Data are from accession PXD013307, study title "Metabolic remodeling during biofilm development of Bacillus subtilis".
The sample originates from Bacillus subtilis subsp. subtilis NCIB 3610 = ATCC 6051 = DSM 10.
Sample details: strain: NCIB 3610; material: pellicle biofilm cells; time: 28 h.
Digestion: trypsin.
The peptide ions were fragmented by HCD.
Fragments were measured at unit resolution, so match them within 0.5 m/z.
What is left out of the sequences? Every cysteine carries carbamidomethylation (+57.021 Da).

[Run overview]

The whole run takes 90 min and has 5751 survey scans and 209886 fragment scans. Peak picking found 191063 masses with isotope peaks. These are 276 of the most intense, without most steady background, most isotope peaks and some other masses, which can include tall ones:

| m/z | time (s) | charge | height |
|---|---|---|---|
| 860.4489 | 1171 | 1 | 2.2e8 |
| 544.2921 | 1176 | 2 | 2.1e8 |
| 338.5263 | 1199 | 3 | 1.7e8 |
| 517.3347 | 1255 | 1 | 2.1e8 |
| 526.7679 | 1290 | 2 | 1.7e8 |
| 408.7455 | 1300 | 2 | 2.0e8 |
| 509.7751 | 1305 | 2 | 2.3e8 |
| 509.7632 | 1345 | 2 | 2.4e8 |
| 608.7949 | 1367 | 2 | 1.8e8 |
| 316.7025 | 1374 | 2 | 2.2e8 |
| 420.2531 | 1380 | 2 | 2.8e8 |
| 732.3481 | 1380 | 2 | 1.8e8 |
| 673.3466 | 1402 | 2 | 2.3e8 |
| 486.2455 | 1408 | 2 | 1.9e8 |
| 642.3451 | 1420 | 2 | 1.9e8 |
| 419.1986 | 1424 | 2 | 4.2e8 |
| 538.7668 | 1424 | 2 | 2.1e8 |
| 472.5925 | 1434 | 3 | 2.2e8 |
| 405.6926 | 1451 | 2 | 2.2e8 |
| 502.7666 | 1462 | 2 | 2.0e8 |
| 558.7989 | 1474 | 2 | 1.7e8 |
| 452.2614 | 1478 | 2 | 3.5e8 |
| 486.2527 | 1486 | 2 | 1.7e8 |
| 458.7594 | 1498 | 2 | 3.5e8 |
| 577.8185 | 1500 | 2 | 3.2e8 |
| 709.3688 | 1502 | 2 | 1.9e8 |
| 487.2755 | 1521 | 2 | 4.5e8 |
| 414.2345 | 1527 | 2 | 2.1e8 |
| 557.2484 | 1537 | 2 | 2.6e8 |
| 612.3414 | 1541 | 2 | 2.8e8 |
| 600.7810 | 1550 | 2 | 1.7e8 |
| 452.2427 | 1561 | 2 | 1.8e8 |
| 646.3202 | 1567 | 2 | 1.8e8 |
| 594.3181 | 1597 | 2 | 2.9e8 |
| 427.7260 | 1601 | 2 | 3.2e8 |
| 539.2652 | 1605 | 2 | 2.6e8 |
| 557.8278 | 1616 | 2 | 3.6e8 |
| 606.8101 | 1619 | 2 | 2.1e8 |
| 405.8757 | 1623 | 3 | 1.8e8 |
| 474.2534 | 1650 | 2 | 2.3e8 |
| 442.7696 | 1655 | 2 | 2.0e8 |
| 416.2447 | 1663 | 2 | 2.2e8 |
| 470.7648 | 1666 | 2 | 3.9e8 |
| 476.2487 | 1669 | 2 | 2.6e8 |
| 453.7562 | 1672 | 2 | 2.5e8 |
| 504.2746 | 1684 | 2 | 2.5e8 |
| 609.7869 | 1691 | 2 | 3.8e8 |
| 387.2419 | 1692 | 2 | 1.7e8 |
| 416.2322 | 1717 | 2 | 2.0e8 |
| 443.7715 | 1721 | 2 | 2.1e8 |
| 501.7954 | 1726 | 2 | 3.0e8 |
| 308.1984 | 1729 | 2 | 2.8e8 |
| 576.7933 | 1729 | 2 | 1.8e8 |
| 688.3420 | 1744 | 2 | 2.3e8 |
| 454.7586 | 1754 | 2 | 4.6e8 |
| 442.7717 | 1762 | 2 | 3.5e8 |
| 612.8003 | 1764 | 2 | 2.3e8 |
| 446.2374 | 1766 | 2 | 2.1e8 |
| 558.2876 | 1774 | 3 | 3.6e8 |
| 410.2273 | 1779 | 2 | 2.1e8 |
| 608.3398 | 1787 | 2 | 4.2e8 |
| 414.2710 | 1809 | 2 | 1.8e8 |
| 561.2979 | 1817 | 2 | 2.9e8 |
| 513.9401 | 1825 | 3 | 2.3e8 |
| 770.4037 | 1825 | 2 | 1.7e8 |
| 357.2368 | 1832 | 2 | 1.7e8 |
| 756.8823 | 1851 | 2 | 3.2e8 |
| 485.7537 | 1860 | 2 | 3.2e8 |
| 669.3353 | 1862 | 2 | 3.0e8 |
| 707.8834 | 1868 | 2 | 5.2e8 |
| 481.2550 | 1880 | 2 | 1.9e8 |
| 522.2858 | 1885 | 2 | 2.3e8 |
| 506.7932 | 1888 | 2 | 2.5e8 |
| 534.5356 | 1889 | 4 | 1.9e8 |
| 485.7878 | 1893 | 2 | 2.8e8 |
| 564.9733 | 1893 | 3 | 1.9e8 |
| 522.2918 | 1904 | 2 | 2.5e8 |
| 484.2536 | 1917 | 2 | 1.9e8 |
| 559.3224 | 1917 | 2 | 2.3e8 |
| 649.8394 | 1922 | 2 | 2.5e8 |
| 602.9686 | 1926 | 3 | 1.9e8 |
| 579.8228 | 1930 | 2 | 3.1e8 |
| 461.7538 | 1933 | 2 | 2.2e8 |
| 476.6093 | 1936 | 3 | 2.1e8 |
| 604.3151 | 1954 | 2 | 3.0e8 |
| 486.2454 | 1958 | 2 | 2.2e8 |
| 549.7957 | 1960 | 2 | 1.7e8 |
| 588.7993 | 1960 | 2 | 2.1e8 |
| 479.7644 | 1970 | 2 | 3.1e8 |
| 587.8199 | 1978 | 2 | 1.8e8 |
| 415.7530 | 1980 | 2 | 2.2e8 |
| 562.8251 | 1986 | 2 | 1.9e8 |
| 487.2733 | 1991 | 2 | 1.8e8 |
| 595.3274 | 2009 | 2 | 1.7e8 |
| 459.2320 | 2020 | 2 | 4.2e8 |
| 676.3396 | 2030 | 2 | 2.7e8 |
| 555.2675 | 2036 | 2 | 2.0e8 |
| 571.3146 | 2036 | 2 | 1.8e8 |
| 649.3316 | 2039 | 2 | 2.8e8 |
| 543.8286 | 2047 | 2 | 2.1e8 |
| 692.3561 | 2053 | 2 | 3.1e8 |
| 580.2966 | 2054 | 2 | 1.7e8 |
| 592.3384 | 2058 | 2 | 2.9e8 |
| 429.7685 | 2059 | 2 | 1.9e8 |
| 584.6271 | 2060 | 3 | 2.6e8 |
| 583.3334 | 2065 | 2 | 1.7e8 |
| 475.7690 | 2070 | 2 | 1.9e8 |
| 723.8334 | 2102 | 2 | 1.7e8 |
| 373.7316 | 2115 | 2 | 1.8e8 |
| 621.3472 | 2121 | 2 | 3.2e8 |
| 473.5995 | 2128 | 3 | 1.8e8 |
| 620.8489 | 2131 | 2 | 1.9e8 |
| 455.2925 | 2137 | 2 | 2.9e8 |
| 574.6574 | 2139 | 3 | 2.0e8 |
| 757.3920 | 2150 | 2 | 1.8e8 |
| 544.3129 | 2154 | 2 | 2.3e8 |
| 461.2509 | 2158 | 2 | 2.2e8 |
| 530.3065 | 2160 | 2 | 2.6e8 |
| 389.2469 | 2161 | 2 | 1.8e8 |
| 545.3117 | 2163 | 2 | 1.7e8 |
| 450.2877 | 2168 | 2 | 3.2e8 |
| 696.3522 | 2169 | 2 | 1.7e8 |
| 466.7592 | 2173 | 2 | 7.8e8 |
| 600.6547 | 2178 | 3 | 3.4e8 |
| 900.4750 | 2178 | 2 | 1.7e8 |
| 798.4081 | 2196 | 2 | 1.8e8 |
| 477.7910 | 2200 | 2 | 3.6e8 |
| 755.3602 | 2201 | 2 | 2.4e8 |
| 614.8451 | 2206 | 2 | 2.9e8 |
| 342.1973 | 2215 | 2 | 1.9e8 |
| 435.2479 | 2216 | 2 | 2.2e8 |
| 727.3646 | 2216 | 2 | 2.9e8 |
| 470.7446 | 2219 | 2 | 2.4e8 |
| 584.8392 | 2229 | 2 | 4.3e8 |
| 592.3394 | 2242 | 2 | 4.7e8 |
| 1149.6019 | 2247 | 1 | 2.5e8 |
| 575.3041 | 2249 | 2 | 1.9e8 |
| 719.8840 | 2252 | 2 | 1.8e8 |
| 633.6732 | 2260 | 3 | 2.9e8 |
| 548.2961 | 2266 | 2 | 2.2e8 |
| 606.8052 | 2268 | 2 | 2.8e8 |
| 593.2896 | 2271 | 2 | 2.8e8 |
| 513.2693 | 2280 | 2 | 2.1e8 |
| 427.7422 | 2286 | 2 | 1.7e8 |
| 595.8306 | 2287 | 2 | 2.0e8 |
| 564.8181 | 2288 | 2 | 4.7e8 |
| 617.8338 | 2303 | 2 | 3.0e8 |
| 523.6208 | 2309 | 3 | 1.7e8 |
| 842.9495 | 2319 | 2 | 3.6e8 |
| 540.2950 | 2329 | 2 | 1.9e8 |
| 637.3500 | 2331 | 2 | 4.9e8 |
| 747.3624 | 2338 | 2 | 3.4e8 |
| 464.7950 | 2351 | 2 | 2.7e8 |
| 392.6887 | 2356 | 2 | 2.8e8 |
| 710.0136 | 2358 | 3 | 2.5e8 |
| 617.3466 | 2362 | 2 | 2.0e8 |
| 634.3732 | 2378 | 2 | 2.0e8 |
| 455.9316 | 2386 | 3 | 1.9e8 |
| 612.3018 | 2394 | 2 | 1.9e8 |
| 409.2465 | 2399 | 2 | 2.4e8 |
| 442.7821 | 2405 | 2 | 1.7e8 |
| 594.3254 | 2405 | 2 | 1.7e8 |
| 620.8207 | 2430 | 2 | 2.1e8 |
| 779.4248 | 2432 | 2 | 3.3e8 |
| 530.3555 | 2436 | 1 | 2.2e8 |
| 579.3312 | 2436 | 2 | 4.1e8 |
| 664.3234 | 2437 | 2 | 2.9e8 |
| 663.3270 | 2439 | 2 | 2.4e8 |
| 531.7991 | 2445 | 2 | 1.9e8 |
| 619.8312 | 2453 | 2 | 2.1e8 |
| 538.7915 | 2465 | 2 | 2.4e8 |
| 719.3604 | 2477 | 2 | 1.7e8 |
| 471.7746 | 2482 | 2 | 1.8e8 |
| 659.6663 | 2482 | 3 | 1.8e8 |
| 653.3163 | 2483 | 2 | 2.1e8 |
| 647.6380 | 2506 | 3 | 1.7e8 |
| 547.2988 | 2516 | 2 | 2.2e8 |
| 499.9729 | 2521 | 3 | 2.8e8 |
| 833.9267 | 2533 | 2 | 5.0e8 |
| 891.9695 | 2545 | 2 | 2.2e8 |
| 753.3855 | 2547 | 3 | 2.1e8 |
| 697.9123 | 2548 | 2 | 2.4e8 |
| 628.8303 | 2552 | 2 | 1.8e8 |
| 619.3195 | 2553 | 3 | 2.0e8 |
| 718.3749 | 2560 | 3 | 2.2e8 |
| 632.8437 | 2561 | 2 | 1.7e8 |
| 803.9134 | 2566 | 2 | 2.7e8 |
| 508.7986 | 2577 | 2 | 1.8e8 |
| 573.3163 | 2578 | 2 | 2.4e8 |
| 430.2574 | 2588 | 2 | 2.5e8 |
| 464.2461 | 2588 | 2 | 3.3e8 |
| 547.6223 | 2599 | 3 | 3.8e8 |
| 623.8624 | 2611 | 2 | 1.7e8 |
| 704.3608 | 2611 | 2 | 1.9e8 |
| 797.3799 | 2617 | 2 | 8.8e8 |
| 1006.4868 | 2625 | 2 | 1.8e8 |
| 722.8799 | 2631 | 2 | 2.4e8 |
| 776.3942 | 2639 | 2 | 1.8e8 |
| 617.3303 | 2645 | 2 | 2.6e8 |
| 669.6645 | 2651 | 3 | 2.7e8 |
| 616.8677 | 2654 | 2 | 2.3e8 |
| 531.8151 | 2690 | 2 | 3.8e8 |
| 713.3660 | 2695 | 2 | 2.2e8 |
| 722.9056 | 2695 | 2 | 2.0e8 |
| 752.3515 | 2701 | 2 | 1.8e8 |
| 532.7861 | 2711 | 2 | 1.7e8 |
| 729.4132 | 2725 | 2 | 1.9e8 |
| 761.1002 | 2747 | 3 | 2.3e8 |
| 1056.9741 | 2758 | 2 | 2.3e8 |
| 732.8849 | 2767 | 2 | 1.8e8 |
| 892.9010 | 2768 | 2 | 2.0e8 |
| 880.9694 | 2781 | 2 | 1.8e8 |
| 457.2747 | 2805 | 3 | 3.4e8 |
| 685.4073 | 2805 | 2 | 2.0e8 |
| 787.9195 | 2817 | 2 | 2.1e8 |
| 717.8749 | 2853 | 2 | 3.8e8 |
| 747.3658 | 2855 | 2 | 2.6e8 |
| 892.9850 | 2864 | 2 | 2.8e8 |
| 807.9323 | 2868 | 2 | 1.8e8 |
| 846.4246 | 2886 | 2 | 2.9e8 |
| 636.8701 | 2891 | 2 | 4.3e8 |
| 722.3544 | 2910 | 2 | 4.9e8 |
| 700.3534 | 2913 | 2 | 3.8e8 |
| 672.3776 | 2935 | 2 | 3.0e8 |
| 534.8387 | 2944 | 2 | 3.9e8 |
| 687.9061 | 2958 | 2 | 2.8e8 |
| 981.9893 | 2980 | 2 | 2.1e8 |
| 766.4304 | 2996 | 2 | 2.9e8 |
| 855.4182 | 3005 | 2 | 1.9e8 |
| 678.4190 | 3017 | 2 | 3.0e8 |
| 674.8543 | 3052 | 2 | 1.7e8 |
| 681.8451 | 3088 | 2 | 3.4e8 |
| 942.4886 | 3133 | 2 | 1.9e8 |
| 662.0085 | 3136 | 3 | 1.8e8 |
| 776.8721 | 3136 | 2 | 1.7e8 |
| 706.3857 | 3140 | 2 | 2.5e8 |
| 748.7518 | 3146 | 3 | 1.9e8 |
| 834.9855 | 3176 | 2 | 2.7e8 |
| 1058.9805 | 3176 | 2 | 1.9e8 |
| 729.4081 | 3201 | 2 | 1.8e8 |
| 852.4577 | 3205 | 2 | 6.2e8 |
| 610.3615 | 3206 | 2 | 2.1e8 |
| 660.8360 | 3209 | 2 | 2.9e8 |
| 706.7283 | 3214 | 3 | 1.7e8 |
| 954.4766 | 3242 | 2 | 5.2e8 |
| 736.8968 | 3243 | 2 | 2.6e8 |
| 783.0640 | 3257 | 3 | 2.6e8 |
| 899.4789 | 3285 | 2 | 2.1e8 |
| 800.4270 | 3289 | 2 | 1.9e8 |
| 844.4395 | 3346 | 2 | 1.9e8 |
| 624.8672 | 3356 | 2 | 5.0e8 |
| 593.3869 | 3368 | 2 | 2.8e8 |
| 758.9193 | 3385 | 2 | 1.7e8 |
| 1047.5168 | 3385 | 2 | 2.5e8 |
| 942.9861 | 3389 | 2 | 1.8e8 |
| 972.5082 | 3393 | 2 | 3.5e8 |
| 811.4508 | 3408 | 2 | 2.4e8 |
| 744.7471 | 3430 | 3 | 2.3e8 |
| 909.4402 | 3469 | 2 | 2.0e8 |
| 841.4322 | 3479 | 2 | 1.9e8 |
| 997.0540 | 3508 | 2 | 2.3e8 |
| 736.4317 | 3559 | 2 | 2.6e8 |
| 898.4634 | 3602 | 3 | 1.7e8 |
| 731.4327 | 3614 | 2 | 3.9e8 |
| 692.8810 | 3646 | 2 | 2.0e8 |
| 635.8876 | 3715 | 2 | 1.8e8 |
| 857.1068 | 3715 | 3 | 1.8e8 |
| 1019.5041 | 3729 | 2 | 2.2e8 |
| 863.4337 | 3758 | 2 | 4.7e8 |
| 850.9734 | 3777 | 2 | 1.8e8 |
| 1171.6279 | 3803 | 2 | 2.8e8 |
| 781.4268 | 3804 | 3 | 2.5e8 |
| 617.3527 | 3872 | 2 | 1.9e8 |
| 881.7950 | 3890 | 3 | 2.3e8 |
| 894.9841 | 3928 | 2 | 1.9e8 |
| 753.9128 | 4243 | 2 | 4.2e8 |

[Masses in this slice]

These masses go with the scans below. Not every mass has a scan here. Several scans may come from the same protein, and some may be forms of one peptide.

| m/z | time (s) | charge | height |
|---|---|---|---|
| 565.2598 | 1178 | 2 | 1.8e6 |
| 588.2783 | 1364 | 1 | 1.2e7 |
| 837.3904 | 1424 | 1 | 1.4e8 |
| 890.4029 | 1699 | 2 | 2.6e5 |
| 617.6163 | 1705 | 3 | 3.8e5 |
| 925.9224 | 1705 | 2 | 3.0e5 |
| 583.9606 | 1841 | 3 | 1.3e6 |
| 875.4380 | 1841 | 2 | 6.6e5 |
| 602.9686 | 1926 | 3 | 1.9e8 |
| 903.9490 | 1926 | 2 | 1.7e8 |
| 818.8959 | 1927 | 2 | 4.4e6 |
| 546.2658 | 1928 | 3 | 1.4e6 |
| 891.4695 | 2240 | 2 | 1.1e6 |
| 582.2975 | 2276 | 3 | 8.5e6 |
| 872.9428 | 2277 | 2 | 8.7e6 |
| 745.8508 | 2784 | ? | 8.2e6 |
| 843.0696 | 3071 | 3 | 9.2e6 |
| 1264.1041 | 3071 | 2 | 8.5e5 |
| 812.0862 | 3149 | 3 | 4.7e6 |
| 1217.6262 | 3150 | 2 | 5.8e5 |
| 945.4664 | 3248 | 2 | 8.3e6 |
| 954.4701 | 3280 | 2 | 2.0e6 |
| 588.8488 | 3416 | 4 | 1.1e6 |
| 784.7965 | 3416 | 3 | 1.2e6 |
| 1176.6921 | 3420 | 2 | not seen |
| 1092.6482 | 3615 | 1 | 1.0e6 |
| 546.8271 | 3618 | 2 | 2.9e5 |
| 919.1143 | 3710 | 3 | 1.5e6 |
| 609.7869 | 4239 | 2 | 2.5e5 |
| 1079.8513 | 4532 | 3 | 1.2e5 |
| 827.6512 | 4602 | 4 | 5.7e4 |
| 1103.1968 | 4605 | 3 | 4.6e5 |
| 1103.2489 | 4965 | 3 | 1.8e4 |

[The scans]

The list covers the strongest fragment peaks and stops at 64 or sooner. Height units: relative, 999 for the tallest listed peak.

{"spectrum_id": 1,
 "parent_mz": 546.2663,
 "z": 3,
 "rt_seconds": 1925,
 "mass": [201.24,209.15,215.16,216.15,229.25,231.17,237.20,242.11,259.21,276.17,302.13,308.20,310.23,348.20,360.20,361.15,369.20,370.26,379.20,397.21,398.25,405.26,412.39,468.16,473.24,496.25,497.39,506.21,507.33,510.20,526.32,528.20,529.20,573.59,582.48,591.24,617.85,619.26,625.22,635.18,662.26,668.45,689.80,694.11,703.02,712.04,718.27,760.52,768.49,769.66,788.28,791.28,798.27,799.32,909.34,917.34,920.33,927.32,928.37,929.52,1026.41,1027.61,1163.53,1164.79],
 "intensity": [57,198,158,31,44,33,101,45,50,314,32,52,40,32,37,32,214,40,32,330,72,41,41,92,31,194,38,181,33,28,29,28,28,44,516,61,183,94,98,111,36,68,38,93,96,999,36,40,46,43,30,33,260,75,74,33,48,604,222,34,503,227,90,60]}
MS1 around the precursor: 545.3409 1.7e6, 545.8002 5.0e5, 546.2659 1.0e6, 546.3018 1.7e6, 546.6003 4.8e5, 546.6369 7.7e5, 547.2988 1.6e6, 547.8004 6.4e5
Plausible peptides:
  TISTAHVEYETETR: very high, 99%
From: Elongation factor Tu (tuf, P33166)
Explained peaks: 215.16 is b2 | 276.17 is y2 | 302.13 is b3 | 405.26 is y3 | 506.21 is y4 | 507.33 is y4 isotope | 582.48 is y9++ | 617.85 is y10++ | 635.18 is y5 | 668.45 is y11++ | 703.02 is y12-H2O++ | 712.04 is y12++ | 768.49 is y13++ | 798.27 is y6 | 799.32 is y6 isotope | 909.34 is y7-H2O | 927.32 is y7 | 928.37 is y7 isotope | 1026.41 is y8 | 1027.61 is y8 isotope | 1163.53 is y9

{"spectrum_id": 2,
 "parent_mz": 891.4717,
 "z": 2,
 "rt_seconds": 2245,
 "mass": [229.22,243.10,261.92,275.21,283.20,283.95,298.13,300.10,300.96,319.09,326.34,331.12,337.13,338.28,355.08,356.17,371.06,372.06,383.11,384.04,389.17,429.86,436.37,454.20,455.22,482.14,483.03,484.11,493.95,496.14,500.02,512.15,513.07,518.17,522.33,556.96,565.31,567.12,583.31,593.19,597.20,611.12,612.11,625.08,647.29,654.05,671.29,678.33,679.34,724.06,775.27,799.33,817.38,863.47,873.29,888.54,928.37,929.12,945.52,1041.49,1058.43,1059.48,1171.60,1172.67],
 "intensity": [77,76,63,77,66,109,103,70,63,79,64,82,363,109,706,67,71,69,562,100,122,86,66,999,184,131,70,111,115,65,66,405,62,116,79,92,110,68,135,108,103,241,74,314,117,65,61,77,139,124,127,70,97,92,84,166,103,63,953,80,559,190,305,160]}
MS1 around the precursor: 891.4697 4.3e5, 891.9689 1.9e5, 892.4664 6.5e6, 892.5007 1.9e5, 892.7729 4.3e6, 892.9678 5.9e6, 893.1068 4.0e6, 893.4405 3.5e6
Plausible peptides:
  VGD(-h2o)EVEIIGLQEENKK: low, 50%
  VGDE(-h2o)VEIIGLQEENKK: very low, 30%
  other: very low, 20%
The peaks do not settle the modification site.
From: Elongation factor Tu (tuf, P33166), if the peptide is right
Explained peaks (first sequence): 275.21 is y2 | 355.08 is a4 | 383.11 is b4 | 384.04 is b4 isotope | 389.17 is y3 | 454.20 is a5 | 482.14 is b5 | 518.17 is y4 | 593.19 is b6-H2O | 611.12 is b6 | 612.11 is b6 isotope | 647.29 is y5 | 775.27 is y6 | 888.54 is y7 | 928.37 is y8-NH3 | 945.52 is y8 | 1041.49 is y9-NH3 | 1058.43 is y9 | 1059.48 is y9 isotope | 1171.60 is y10 | 1172.67 is y10 isotope

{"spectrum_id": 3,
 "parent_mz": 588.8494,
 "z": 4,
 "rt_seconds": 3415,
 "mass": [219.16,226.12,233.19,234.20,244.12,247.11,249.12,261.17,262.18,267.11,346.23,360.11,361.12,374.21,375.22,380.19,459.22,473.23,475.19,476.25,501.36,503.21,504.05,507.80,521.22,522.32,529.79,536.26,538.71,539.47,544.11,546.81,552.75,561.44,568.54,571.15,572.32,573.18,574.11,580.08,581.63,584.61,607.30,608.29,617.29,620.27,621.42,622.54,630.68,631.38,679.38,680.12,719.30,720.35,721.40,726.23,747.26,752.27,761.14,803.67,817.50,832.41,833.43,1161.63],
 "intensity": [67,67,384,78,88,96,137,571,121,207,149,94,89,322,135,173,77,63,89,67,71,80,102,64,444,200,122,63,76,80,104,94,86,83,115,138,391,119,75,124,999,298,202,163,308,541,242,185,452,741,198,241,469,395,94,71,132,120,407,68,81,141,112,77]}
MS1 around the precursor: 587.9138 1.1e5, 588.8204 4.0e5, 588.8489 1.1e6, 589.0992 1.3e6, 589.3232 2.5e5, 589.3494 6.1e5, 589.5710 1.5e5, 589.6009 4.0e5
Plausible peptides:
  EHILLSK(but)NVGVPYIVVFLNK: high, 85%
  other: very low, 15%
From: Elongation factor Tu (tuf, P33166)
Explained peaks: 244.12 is y2-NH3 | 247.11 is b4++ | 249.12 is b2-H2O | 261.17 is y2 | 267.11 is b2 | 374.21 is y3 | 380.19 is b3 | 475.19 is b4-H2O | 507.80 is b13+++ | 521.22 is y4 | 522.32 is y4 isotope | 546.81 is y9++ | 552.75 is b9++ | 581.63 is b10++ | 584.61 is precursor-H2O++++ | 620.27 is y5 | 621.42 is y5 isotope | 630.68 is b11++ | 679.38 is b12++ | 719.30 is y6 | 761.14 is b13++ | 817.50 is b14++ | 832.41 is y7 | 1161.63 is b10

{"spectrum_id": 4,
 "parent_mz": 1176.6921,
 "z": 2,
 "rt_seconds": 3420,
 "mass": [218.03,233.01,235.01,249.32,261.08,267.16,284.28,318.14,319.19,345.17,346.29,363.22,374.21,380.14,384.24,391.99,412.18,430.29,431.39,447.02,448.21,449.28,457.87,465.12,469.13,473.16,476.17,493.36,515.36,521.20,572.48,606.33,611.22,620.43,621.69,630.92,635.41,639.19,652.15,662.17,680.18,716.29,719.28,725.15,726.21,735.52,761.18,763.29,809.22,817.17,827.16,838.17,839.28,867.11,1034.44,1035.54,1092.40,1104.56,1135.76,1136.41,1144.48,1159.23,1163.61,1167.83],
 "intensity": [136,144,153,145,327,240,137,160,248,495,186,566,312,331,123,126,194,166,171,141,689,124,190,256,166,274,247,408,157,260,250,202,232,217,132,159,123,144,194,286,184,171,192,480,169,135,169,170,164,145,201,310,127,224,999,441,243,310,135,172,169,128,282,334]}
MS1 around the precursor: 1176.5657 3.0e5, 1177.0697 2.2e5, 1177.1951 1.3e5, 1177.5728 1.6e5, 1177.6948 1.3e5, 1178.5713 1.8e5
The same neutral mass as scan 3, in a different charge state and at about the same time. Shared peaks include that scan's b2, b3, y2, y3, y4, y5 and y6.
Plausible peptides:
  EHILLSK(but)NVGVPYIVVFLNK: high, 85%
  other: very low, 15%
From: Elongation factor Tu (tuf, P33166)
Explained peaks: 261.08 is y2 | 267.16 is b2 | 374.21 is y3 | 380.14 is b3 | 493.36 is b4 | 521.20 is y4 | 606.33 is b5 | 620.43 is y5 | 719.28 is y6 | 867.11 is b15++ | 1104.56 is b9 | 1144.48 is b10-NH3 | 1167.83 is precursor-H2O++

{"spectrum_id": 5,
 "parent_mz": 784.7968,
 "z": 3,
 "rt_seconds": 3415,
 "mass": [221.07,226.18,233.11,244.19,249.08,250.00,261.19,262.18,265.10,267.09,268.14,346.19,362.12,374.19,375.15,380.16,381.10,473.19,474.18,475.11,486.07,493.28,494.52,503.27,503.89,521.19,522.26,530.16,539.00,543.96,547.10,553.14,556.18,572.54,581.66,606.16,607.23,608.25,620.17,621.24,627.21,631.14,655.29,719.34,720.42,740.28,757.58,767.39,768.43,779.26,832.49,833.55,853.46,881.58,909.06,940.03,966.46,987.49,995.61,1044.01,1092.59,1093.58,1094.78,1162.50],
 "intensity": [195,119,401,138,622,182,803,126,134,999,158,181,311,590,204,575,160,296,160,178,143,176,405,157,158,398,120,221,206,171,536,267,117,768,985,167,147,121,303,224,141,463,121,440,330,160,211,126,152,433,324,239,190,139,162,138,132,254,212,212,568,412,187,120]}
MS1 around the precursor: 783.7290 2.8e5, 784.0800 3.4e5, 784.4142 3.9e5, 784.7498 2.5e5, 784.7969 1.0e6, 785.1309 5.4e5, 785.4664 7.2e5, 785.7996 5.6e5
Same neutral mass as scan 3, at another charge and at about the same time. Shared peaks include that scan's b10++, b11++, y2, y3, y4, y5, y6 and y7.
Plausible peptides:
  EHILLSK(but)NVGVPYIVVFLNK: moderate, 80%
  other: very low, 20%
From: Elongation factor Tu (tuf, P33166), if the peptide is right
Explained peaks: 249.08 is b2-H2O | 261.19 is y2 | 267.09 is b2 | 362.12 is b3-H2O | 374.19 is y3 | 375.15 is y3 isotope | 380.16 is b3 | 381.10 is b3 isotope | 493.28 is b4 | 503.27 is y4-H2O or b8++ | 521.19 is y4 | 522.26 is y4 isotope | 581.66 is b10++ | 620.17 is y5 | 631.14 is b11++ | 719.34 is y6 | 832.49 is y7 | 987.49 is b8-H2O or y17++ | 995.61 is y8 | 1092.59 is y9 | 1093.58 is y9 isotope

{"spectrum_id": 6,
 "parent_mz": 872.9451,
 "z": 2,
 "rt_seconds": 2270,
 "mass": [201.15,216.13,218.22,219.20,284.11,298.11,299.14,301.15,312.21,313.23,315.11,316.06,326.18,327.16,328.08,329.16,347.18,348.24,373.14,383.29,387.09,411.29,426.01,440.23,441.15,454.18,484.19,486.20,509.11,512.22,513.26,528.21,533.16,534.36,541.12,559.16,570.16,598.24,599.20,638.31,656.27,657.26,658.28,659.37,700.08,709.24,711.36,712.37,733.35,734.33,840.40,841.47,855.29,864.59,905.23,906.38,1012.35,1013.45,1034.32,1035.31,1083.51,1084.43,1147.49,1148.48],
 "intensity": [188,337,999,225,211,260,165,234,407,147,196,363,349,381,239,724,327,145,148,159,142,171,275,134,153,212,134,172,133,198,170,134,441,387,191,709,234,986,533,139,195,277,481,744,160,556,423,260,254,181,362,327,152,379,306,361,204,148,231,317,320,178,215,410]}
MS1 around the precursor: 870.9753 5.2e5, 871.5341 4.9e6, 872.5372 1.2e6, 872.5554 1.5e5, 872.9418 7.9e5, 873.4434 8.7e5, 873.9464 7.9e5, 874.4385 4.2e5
Plausible peptides:
  GSALK(but)ALEGDAEWEAK: moderate, 80%
  other: very low, 20%
From: Elongation factor Tu (tuf, P33166), if the peptide is right
Explained peaks: 201.15 is y2-NH3 | 216.13 is b3 | 218.22 is y2 | 301.15 is a4 | 329.16 is b4 | 347.18 is y3 | 533.16 is y4 | 570.16 is a6 | 598.24 is b6 | 711.36 is b7 | 733.35 is y6 | 840.40 is b8 | 905.23 is y8 | 1012.35 is b10 | 1013.45 is b10 isotope | 1034.32 is y9 | 1083.51 is b11 | 1084.43 is b11 isotope | 1147.49 is y10

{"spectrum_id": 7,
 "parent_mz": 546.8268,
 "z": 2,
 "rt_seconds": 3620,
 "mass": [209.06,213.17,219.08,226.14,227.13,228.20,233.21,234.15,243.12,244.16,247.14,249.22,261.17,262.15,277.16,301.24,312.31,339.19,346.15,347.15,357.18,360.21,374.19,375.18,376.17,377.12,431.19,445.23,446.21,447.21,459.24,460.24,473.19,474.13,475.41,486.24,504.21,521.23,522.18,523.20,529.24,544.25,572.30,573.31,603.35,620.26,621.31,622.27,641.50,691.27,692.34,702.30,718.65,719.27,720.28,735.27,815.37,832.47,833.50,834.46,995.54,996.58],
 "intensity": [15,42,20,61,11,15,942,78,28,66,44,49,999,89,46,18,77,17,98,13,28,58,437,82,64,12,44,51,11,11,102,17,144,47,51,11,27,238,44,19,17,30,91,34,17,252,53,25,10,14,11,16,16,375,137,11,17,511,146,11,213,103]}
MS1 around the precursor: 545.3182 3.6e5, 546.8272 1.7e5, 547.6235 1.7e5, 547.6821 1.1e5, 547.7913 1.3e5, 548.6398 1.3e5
Relative to scan 3, the neutral mass is about 1259.73 Da lighter. Recurring here: that scan's y4, y5 and y7.
Plausible peptides:
  PYIVVFLNK: very high, 99%
From: Elongation factor Tu (tuf, P33166)
Explained peaks: 233.21 is a2 | 244.16 is y2-NH3 | 261.17 is y2 or b2 | 346.15 is a3 | 360.21 is y6++ | 374.19 is y3 or b3 | 445.23 is a4 | 473.19 is b4 | 474.13 is b4 isotope | 504.21 is y4-NH3 | 521.23 is y4 | 522.18 is y4 isotope | 544.25 is a5 | 572.30 is b5 | 573.31 is b5 isotope | 620.26 is y5 | 621.31 is y5 isotope | 719.27 is y6 or b6 | 832.47 is y7 | 833.50 is y7 isotope | 995.54 is y8 | 996.58 is y8 isotope

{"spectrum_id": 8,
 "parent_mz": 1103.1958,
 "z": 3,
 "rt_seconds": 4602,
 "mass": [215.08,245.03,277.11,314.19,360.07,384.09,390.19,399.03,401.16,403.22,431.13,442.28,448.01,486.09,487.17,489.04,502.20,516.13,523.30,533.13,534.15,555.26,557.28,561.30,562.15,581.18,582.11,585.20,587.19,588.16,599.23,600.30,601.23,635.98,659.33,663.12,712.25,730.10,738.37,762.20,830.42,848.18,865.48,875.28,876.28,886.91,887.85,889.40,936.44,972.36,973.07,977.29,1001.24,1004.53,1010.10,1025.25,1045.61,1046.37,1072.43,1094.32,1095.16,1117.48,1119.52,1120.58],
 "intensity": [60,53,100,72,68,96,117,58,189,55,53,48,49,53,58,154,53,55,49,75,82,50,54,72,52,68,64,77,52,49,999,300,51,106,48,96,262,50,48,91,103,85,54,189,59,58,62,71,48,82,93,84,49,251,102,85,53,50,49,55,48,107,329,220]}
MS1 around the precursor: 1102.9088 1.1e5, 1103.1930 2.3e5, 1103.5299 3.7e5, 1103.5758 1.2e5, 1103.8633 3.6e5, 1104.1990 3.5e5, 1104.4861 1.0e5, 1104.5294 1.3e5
Plausible peptides:
  ALEGDAEWEAK(but)IFELMDAVDEYIPTPER: high, 85%
  other: very low, 15%
From: Elongation factor Tu (tuf, P33166)
Explained peaks: 314.19 is b3 | 384.09 is y3-NH3 | 401.16 is y3 | 486.09 is b5 | 502.20 is y4 | 557.28 is b6 | 581.18 is y5-H2O | 599.23 is y5 | 600.30 is y5 isotope | 635.98 is b11++ | 712.25 is y6 | 830.42 is b14++ | 875.28 is y7 | 876.28 is y7 isotope | 886.91 is b15++ | 889.40 is y15++ | 1004.53 is y8 | 1010.10 is b17++ | 1045.61 is b18++ | 1072.43 is b10 | 1119.52 is y9 | 1120.58 is y9 isotope

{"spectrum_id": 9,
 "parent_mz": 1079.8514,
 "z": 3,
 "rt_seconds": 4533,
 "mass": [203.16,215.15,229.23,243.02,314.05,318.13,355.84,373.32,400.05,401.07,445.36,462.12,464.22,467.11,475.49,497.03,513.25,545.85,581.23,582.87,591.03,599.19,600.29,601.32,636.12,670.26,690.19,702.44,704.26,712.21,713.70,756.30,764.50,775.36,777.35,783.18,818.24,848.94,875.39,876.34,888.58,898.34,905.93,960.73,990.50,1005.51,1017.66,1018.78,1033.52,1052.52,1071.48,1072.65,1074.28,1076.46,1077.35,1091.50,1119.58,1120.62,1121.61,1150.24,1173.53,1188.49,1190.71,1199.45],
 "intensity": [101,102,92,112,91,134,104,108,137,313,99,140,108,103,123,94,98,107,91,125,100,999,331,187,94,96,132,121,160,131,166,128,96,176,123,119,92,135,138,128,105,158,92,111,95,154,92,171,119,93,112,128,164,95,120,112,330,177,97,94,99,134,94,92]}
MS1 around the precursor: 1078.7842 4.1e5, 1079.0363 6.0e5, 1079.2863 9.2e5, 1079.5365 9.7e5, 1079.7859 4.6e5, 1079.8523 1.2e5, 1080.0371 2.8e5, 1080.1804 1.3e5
Relative to scan 8, the neutral mass is about 70.03 Da lighter. The peaks in common include that scan's b3, y3, y5, y6, y7 and y9.
Plausible peptides:
  ALEGDAEWEAKIFELMDAVDEYIPTPER: high, 90%
From: Elongation factor Tu (tuf, P33166)
Explained peaks: 314.05 is b3 | 401.07 is y3 | 581.23 is y5-H2O | 599.19 is y5 | 600.29 is y5 isotope | 712.21 is y6 | 875.39 is y7 | 1119.58 is y9 | 1120.62 is y9 isotope

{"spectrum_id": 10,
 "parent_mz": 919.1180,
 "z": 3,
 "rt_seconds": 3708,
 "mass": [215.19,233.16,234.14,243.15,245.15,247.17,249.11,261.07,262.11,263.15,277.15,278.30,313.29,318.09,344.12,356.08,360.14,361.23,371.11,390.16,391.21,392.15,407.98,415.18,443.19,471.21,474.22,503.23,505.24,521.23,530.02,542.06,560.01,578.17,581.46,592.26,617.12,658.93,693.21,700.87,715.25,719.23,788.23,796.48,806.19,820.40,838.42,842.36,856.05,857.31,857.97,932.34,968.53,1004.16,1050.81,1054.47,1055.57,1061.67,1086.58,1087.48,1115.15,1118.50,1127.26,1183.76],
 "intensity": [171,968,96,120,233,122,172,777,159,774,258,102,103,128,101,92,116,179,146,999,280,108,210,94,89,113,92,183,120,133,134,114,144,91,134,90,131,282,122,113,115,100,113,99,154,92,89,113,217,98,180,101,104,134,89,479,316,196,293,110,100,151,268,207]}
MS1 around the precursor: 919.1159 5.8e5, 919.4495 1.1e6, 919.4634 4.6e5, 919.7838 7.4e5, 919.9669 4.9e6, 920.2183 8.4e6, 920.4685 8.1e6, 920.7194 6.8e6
Plausible peptides:
  IFELMDAVDEYIPTPERDTEKPF: high, 90%
From: Elongation factor Tu (tuf, P33166)
Explained peaks: 233.16 is a2 | 243.15 is b2-H2O | 261.07 is b2 | 263.15 is y2 | 390.16 is b3 | 391.21 is y3 | 503.23 is b4 | 658.93 is y11++ | 715.25 is y12++ | 820.40 is b7 | 932.34 is b16++ | 968.53 is y16++ | 1004.16 is y17++ | 1061.67 is y18++ | 1118.50 is y9 | 1127.26 is y19++ | 1183.76 is y20++

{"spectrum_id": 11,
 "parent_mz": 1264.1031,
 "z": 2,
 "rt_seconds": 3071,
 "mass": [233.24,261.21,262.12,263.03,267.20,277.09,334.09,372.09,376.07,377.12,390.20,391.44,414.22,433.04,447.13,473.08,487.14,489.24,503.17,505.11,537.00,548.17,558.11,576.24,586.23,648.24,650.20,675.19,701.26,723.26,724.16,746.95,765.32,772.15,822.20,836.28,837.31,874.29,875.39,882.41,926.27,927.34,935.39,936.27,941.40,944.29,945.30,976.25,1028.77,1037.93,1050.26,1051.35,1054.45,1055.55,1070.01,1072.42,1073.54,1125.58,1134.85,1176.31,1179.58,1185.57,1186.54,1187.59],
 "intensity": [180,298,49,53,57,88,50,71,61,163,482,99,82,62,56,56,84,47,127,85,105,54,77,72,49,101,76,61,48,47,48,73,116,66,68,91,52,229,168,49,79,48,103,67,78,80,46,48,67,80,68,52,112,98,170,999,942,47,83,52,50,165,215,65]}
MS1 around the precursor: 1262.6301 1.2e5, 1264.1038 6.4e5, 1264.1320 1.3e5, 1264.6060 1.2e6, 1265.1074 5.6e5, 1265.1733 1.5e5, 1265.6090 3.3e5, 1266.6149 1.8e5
Relative to scan 10, this peptide measures about 228.14 Da lighter. Shared peaks include scan 10's b2, b3 and b4.
Plausible peptides:
  IFELM(ox)DAVDEYIPTPERDTEK: very high, 99%
From: Elongation factor Tu (tuf, P33166)
Explained peaks: 261.21 is b2 | 372.09 is b3-H2O | 377.12 is y3 | 390.20 is b3 | 503.17 is b4 | 648.24 is y5 | 650.20 is b5 | 765.32 is b6 | 836.28 is b7 | 837.31 is b7 isotope | 874.29 is y7 | 935.39 is b8 | 936.27 is b8 isotope | 1050.26 is b9 | 1051.35 is b9 isotope | 1054.45 is y9-H2O | 1072.42 is y9 | 1179.58 is b10 | 1185.57 is y10

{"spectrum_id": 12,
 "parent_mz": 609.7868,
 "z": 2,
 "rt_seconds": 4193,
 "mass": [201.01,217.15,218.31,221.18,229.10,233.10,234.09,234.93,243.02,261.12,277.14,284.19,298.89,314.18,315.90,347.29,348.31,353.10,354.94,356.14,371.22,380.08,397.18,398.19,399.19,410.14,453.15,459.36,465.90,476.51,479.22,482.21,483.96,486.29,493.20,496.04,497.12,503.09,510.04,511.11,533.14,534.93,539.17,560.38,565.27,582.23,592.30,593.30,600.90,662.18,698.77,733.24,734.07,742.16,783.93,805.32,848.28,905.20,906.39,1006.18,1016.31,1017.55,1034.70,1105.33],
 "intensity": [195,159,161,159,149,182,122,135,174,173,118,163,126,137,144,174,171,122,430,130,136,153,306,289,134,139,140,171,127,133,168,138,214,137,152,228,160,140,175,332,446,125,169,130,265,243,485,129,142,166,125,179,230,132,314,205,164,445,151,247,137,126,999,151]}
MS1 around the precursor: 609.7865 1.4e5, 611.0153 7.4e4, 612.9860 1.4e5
Plausible peptides:
  ALEGDAEWEAK: very high, 99%
From: Elongation factor Tu (tuf, P33166)
Explained peaks: 201.01 is y2-NH3 | 314.18 is b3 | 347.29 is y3 | 353.10 is b4-H2O | 371.22 is b4 | 453.15 is y8++ | 486.29 is b5 | 533.14 is y4 | 539.17 is b6-H2O | 600.90 is precursor-H2O++ | 662.18 is y5 | 733.24 is y6 | 848.28 is y7 | 905.20 is y8 | 906.39 is y8 isotope | 1016.31 is y9-H2O | 1034.70 is y9

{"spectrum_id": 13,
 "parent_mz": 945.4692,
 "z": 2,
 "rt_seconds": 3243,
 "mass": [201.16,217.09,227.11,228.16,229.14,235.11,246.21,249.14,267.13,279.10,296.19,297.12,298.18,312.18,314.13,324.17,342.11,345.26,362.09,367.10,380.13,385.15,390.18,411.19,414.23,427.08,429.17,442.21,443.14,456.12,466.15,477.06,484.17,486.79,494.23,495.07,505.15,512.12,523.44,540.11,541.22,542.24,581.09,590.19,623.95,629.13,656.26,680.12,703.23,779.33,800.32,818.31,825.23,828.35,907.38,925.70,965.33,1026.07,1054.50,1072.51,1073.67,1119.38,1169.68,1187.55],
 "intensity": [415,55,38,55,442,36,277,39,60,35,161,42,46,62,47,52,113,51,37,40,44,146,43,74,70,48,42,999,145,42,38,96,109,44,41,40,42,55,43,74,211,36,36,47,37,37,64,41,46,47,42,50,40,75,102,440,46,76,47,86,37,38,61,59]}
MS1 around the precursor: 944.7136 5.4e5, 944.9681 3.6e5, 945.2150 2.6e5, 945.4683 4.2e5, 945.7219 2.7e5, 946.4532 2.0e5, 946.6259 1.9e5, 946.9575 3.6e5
Plausible peptides:
  DLLSE(-h2o)YDFPGDDVPVVK: low, 55%
  DLLSEYD(-h2o)FPGDDVPVVK: very low, 20%
  DLLS(-h2o)EYDFPGDDVPVVK: very low, 10%
The peaks do not settle the modification site.
From: Elongation factor Tu (tuf, P33166)
Explained peaks (first sequence): 201.16 is a2 | 228.16 is y2-H2O | 229.14 is b2 | 246.21 is y2 | 314.13 is a3 | 324.17 is b3-H2O | 342.11 is b3 | 345.26 is y3 | 411.19 is b4-H2O | 429.17 is b4 | 442.21 is y4 | 443.14 is y4 isotope | 512.12 is a5 | 540.11 is b5 | 541.22 is y5 | 542.24 is y5 isotope | 656.26 is y6 | 703.23 is b6 | 800.32 is b7-H2O | 818.31 is b7 | 828.35 is y8 | 907.38 is y9-H2O | 925.70 is y9 | 965.33 is b8 | 1054.50 is y10-H2O | 1072.51 is y10 | 1073.67 is y10 isotope | 1119.38 is b10 | 1187.55 is y11

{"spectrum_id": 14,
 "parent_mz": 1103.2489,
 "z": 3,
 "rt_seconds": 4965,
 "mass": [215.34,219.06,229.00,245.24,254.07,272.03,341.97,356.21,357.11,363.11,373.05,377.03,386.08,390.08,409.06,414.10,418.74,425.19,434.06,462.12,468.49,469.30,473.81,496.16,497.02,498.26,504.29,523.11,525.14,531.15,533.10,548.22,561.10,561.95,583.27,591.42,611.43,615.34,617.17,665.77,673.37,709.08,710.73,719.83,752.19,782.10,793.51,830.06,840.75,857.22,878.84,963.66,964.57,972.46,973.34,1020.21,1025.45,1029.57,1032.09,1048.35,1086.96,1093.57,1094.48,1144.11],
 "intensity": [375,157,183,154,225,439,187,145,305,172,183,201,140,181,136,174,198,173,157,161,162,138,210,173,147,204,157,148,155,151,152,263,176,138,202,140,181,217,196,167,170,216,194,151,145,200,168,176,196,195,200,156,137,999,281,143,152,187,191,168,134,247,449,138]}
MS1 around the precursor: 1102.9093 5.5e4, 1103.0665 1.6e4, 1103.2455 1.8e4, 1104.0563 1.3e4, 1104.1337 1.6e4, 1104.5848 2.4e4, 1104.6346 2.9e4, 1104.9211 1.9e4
Plausible peptides: no peptide assigned

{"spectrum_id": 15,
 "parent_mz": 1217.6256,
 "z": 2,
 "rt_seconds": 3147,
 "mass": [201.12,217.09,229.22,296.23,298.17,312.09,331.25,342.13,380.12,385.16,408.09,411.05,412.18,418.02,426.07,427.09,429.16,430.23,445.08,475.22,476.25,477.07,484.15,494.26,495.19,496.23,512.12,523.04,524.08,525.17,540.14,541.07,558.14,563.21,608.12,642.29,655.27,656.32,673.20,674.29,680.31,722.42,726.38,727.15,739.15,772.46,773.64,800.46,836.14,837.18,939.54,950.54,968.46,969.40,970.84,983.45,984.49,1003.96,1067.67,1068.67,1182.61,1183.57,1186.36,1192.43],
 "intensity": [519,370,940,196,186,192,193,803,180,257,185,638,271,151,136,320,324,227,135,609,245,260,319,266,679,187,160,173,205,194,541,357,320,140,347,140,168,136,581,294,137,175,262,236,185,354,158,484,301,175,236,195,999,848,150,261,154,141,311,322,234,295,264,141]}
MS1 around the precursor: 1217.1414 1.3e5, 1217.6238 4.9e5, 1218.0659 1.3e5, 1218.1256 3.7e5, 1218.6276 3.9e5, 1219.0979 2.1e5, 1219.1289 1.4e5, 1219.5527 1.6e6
Plausible peptides:
  DLLSEYDFPGDDVPVVK(but)GSALK: high, 90%
From: Elongation factor Tu (tuf, P33166)
Explained peaks: 201.12 is a2 | 229.22 is b2 | 331.25 is y3 | 342.13 is b3 | 411.05 is b4-H2O | 418.02 is y4 | 429.16 is b4 | 475.22 is y5 | 476.25 is y5 isotope | 540.14 is b5-H2O | 558.14 is b5 | 655.27 is y6-H2O | 673.20 is y6 | 674.29 is y6 isotope | 726.38 is y14++ | 772.46 is y7 | 773.64 is y7 isotope | 836.14 is b7 | 837.18 is b7 isotope | 950.54 is y9-H2O | 968.46 is y9 | 983.45 is b8 | 984.49 is b8 isotope | 1067.67 is y10 | 1182.61 is y11

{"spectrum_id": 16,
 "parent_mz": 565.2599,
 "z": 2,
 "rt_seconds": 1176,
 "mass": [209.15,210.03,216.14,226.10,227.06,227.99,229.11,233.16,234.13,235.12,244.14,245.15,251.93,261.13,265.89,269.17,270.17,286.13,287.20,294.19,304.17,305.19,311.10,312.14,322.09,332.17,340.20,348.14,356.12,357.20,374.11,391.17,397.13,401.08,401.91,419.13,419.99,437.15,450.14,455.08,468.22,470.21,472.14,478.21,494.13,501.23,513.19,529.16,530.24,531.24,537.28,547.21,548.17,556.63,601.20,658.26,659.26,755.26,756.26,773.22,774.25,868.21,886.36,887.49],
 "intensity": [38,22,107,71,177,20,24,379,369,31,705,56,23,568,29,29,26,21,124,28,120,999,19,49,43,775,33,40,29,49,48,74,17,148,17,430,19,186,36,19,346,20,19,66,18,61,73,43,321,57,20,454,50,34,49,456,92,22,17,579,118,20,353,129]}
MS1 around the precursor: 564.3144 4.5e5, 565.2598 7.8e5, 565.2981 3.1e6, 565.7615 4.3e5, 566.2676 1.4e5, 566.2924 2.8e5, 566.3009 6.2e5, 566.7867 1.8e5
Plausible peptides:
  DQIDGAPEER: very high, 99%
From: Elongation factor Tu (tuf, P33166)
Explained peaks: 216.14 is a2 | 226.10 is b2-H2O | 227.06 is b2-NH3 | 244.14 is b2 | 286.13 is y2-H2O | 287.20 is y2-NH3 | 304.17 is y2 | 340.20 is b3-NH3 | 357.20 is b3 | 472.14 is b4 | 501.23 is a5 | 513.19 is y4-NH3 | 529.16 is b5 | 530.24 is y4 | 531.24 is y4 isotope | 601.20 is y5 | 658.26 is y6 | 659.26 is y6 isotope | 755.26 is y7-H2O | 773.22 is y7 | 774.25 is y7 isotope | 886.36 is y8 | 887.49 is y8 isotope

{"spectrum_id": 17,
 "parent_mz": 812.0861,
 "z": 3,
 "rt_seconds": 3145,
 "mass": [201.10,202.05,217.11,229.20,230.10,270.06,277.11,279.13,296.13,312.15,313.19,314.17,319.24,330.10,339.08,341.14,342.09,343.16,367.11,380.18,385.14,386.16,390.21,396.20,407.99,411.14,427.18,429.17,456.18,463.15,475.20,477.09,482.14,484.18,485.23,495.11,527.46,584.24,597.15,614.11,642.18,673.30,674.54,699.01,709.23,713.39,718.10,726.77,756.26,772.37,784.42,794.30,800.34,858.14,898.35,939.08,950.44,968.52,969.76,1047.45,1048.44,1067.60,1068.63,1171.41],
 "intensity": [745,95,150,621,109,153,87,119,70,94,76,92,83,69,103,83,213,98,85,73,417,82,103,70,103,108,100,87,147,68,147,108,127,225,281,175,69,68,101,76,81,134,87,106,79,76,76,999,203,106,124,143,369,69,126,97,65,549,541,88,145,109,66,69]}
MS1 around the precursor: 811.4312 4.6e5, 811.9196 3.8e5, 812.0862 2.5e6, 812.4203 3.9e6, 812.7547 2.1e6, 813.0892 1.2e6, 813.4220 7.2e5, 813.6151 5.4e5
The same neutral mass as scan 15, at another charge and at about the same time. Shared peaks include that scan's b3, b4, y5, y6, y7, y9, y10 and y14++.
Plausible peptides:
  DLLSEYDFPGDDVPVVK(but)GSALK: low, 50%
  DLLSEYDFPGDDVPVVKGSALK(but): very low, 30%
  other: very low, 20%
The peaks do not settle the modification site.
From: Elongation factor Tu (tuf, P33166)
Explained peaks (first sequence): 201.10 is a2 | 229.20 is b2 | 314.17 is a3 or y3-NH3 | 342.09 is b3 | 411.14 is b4-H2O | 429.17 is b4 | 475.20 is y5 | 673.30 is y6 | 726.77 is y14++ | 772.37 is y7 | 800.34 is y15++ | 939.08 is y17++ | 950.44 is y9-H2O | 968.52 is y9 | 1047.45 is y19++ | 1067.60 is y10 | 1068.63 is y10 isotope

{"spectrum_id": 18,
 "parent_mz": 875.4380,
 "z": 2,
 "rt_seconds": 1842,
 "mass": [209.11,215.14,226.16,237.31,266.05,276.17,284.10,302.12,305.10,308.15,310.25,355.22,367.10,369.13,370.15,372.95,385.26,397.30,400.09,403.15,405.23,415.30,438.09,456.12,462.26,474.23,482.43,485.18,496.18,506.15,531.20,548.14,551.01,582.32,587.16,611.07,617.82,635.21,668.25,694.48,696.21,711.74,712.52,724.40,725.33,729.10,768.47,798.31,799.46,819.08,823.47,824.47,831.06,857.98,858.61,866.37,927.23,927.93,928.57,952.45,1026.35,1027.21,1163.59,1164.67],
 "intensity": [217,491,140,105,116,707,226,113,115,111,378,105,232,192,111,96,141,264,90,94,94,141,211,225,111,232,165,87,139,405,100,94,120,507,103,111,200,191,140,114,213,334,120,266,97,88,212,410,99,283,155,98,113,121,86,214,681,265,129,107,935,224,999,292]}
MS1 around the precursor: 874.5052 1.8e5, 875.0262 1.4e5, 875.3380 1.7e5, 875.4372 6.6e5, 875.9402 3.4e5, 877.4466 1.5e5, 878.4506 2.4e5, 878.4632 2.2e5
Compared with scan 1, the neutral mass is about 113.08 Da heavier. Recurring here: scan 1's y7, y8, y9, y9++, y10++, y11++, y12++ and y13++. Shifted by that mass: scan 1's b3 to 415.30 (b4 here).
Plausible peptides:
  ITISTAHVEYETETR: very high, 99%
From: Elongation factor Tu (tuf, P33166)
Explained peaks: 215.14 is b2 | 276.17 is y2 | 310.25 is b3-H2O | 397.30 is b4-H2O | 405.23 is y3 | 415.30 is b4 | 506.15 is y4 | 582.32 is y9++ | 587.16 is b6 | 617.82 is y10++ | 635.21 is y5 | 668.25 is y11++ | 711.74 is y12++ | 724.40 is b7 | 725.33 is b7 isotope | 768.47 is y13++ | 798.31 is y6 | 799.46 is y6 isotope | 819.08 is y14++ | 823.47 is b8 | 824.47 is b8 isotope | 866.37 is precursor-H2O++ | 927.23 is y7 | 952.45 is b9 | 1026.35 is y8 | 1027.21 is y8 isotope | 1163.59 is y9 | 1164.67 is y9 isotope

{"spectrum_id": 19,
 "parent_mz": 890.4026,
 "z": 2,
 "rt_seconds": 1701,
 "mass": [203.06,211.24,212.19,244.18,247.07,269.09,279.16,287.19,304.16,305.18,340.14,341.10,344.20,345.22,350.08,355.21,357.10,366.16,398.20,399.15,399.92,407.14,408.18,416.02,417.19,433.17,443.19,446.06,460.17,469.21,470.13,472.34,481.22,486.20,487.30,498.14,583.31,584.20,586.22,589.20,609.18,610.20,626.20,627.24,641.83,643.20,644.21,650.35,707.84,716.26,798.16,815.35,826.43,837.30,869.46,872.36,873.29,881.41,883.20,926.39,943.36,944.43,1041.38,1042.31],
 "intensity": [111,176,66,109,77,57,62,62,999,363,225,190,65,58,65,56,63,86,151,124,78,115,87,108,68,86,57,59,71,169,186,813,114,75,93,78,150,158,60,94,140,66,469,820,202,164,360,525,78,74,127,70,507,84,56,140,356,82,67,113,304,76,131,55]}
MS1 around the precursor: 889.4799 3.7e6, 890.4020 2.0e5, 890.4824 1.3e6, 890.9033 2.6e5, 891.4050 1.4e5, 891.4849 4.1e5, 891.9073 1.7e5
Plausible peptides:
  MAYDQIDGAPEERER: very high, 99%
From: Elongation factor Tu (tuf, P33166)
Explained peaks: 203.06 is b2 | 287.19 is y2-NH3 | 304.16 is y2 | 366.16 is b3 | 443.19 is y3-NH3 | 460.17 is y3 | 472.34 is y8++ | 481.22 is b4 | 586.22 is y10++ | 589.20 is y4 | 609.18 is b5 | 610.20 is b5 isotope | 650.35 is y11++ | 707.84 is y12++ | 815.35 is y6 | 837.30 is b7 | 869.46 is y7-NH3 | 881.41 is precursor-H2O++ | 926.39 is y8-NH3 | 943.36 is y8 | 944.43 is y8 isotope | 1041.38 is y9-NH3 | 1042.31 is y9-NH3 isotope

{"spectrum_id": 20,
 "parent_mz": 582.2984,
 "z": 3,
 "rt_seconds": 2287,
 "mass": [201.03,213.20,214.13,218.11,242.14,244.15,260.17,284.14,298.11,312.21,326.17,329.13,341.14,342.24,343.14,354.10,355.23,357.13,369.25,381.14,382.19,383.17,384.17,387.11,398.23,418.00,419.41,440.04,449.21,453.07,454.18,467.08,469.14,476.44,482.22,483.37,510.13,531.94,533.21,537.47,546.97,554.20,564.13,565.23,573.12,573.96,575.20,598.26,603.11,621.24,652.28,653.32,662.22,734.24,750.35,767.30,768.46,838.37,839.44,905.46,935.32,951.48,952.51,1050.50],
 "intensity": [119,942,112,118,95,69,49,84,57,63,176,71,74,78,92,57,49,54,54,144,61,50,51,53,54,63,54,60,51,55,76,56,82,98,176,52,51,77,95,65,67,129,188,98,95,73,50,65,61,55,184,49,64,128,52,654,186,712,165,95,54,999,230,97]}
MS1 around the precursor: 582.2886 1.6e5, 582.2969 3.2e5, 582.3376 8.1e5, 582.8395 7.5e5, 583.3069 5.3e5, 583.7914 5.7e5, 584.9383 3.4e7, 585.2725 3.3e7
Plausible peptides:
  GSALK(but)ALEGDAEWEAK: very low, 35%
  other: moderate, 65%
From: Elongation factor Tu (tuf, P33166), if the peptide is right
Explained peaks: 201.03 is y2-NH3 | 218.11 is y2 | 449.21 is b9++ | 533.21 is y4 | 598.26 is b6 | 662.22 is y5 | 905.46 is y8

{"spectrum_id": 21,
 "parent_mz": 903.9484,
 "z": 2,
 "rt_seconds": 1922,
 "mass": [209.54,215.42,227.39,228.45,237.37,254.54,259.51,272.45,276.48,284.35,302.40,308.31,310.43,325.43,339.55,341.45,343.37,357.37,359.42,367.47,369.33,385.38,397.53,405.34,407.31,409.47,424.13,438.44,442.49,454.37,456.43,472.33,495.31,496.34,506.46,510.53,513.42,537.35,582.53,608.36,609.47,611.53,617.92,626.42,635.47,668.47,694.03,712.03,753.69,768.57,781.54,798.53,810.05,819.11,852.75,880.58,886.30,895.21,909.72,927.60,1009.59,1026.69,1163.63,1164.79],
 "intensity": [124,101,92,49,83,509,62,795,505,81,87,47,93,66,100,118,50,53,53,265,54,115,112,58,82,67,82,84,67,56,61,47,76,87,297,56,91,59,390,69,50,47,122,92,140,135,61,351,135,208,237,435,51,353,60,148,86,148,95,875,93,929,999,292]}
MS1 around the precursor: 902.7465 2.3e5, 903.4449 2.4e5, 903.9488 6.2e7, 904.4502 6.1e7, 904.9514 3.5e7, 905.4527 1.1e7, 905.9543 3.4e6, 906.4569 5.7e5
Relative to scan 18, this peptide measures about 57.02 Da heavier. Recurring here: scan 18's y8, y9, y9++, y10++, y11++, y12++, y13++ and y14++. Moved by the same mass: that scan's b2 to 272.45 (b3 here), b4 to 472.33 (b5 here), b7 to 781.54 (b8 here), b8 to 880.58 (b9 here).
Plausible peptides:
  GITISTAHVEYETETR: very high, 99%
From: Elongation factor Tu (tuf, P33166)
Explained peaks: 272.45 is b3 | 276.48 is y2 | 357.37 is a4 | 367.47 is b4-H2O | 385.38 is b4 | 405.34 is y3 | 454.37 is b5-H2O | 472.33 is b5 | 506.46 is y4 | 582.53 is y9++ | 617.92 is y10++ | 626.42 is b7-H2O | 635.47 is y5 | 668.47 is y11++ | 712.03 is y12++ | 768.57 is y13++ | 781.54 is b8 | 798.53 is y6 | 810.05 is y14-H2O++ | 819.11 is y14++ | 852.75 is a9 | 880.58 is b9 | 895.21 is precursor-H2O++ | 927.60 is y7 | 1009.59 is b10 or y8-NH3 | 1026.69 is y8 | 1163.63 is y9 | 1164.79 is y9 isotope

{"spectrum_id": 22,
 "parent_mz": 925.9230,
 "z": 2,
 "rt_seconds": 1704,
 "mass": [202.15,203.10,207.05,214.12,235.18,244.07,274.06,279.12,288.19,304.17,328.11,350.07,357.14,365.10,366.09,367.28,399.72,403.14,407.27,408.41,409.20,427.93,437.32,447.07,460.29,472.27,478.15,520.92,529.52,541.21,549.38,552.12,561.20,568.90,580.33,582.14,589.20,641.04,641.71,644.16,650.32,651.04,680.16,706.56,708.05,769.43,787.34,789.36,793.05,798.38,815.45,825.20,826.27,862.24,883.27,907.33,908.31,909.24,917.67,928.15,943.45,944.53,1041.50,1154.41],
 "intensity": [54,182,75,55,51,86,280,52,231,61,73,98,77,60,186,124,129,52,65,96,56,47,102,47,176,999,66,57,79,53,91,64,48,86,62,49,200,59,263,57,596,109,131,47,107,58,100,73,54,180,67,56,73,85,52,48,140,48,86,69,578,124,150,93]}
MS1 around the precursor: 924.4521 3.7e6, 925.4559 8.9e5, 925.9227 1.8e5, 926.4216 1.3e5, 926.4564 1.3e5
Compared with scan 19, this peptide measures about 71.04 Da heavier. Shared peaks include that scan's y2, y3, y4, y6, y8, y8++, y11++ and y12++. Moved by the same mass: scan 19's b2 to 274.06 (b3 here), b3 to 437.32 (b4 here), b4 to 552.12 (b5 here), b5 to 680.16 (b6 here), b7 to 908.31 (b8 here).
Plausible peptides:
  AMAYDQIDGAPEERER: very high, 99%
From: Elongation factor Tu (tuf, P33166)
Explained peaks: 203.10 is b2 | 274.06 is b3 | 304.17 is y2 | 437.32 is b4 | 460.29 is y3 | 472.27 is y8++ | 552.12 is b5 | 589.20 is y4 | 650.32 is y11++ | 680.16 is b6 | 708.05 is y12++ | 789.36 is y13++ | 798.38 is y6-NH3 | 815.45 is y6 | 908.31 is b8 | 909.24 is b8 isotope | 943.45 is y8 | 944.53 is y8 isotope | 1041.50 is y9-NH3

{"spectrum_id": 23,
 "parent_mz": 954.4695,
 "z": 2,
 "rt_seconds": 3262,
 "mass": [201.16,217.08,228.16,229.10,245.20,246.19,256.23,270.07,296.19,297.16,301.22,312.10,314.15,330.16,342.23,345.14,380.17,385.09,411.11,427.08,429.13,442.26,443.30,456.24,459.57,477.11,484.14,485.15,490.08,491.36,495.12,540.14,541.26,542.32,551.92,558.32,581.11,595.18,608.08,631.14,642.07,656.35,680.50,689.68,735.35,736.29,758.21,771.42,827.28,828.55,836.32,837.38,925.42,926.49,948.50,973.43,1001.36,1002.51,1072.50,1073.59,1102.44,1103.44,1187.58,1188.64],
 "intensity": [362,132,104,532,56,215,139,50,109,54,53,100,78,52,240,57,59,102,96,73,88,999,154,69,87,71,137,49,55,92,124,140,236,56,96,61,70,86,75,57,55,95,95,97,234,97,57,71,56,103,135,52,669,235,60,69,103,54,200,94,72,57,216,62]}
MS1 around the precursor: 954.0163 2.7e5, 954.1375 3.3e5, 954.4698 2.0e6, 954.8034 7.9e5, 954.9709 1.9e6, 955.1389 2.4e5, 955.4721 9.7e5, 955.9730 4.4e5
Compared with scan 15, the neutral mass is about 526.31 Da lighter. Shared peaks include that scan's b2, b3, b4, b5 and b7. Shifted by that mass: scan 15's y7 to 246.19 (y2 here), y9 to 442.26 (y4 here), y10 to 541.26 (y5 here), y11 to 656.35 (y6 here).
Plausible peptides:
  DLLSEYDFPGDDVPVVK: very high, 99%
From: Elongation factor Tu (tuf, P33166)
Explained peaks: 201.16 is a2 | 228.16 is y2-H2O | 229.10 is b2 | 246.19 is y2 | 314.15 is a3 | 342.23 is b3 | 345.14 is y3 | 411.11 is b4-H2O | 429.13 is b4 | 442.26 is y4 | 443.30 is y4 isotope | 541.26 is y5 | 542.32 is y5 isotope | 558.32 is b5 | 656.35 is y6 | 771.42 is y7 | 828.55 is y8 | 836.32 is b7 | 837.38 is b7 isotope | 925.42 is y9 | 926.49 is y9 isotope | 1072.50 is y10 | 1073.59 is y10 isotope | 1187.58 is y11 | 1188.64 is y11 isotope

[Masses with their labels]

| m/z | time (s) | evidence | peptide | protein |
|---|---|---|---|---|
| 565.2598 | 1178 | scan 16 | DQIDGAPEER | tuf |
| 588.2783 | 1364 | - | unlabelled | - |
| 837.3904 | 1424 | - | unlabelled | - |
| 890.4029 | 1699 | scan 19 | MAYDQIDGAPEERER | tuf |
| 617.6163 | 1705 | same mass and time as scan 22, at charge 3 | AMAYDQIDGAPEERER | tuf |
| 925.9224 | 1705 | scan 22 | AMAYDQIDGAPEERER | tuf |
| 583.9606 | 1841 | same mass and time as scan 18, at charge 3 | ITISTAHVEYETETR | tuf |
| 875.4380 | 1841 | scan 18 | ITISTAHVEYETETR | tuf |
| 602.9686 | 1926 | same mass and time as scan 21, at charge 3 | GITISTAHVEYETETR | tuf |
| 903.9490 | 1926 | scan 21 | GITISTAHVEYETETR | tuf |
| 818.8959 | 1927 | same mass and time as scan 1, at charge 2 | TISTAHVEYETETR | tuf |
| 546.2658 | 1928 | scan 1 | TISTAHVEYETETR | tuf |
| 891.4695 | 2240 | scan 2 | VGD(-h2o)EVEIIGLQEENKK (uncertain) | tuf, if the peptide is right |
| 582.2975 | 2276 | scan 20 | GSALK(but)ALEGDAEWEAK (only a guess) | tuf, if the peptide is right |
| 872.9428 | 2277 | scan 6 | GSALK(but)ALEGDAEWEAK (uncertain) | tuf, if the peptide is right |
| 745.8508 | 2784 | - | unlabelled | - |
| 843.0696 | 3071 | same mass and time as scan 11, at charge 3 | IFELM(ox)DAVDEYIPTPERDTEK | tuf |
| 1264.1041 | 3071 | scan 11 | IFELM(ox)DAVDEYIPTPERDTEK | tuf |
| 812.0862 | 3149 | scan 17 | DLLSEYDFPGDDVPVVK(but)GSALK (site uncertain) | tuf |
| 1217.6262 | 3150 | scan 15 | DLLSEYDFPGDDVPVVK(but)GSALK | tuf |
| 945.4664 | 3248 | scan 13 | DLLSE(-h2o)YDFPGDDVPVVK (site uncertain) | tuf |
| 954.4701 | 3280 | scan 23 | DLLSEYDFPGDDVPVVK | tuf |
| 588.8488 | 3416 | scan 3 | EHILLSK(but)NVGVPYIVVFLNK | tuf |
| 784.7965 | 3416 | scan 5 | EHILLSK(but)NVGVPYIVVFLNK (uncertain) | tuf, if the peptide is right |
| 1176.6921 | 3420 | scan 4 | EHILLSK(but)NVGVPYIVVFLNK | tuf |
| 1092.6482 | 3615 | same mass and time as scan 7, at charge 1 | PYIVVFLNK | tuf |
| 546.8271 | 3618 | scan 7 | PYIVVFLNK | tuf |
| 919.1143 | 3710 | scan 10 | IFELMDAVDEYIPTPERDTEKPF | tuf |
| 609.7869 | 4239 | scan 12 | ALEGDAEWEAK | tuf |
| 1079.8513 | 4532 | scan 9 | ALEGDAEWEAKIFELMDAVDEYIPTPER | tuf |
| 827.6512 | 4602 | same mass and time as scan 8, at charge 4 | ALEGDAEWEAK(but)IFELMDAVDEYIPTPER | tuf |
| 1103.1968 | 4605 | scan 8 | ALEGDAEWEAK(but)IFELMDAVDEYIPTPER | tuf |
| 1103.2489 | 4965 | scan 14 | unlabelled | - |

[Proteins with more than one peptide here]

- Scans 1, 3, 4, 7, 8, 9, 10, 11, 12, 13, 15, 16, 17, 18, 19, 21, 22 and 23: 14 peptides of Elongation factor Tu (tuf, P33166). These scans cover residues 45-76, 119-138 and 157-212 of its 396 residues. Scans 2, 5, 6 and 20 may belong here too.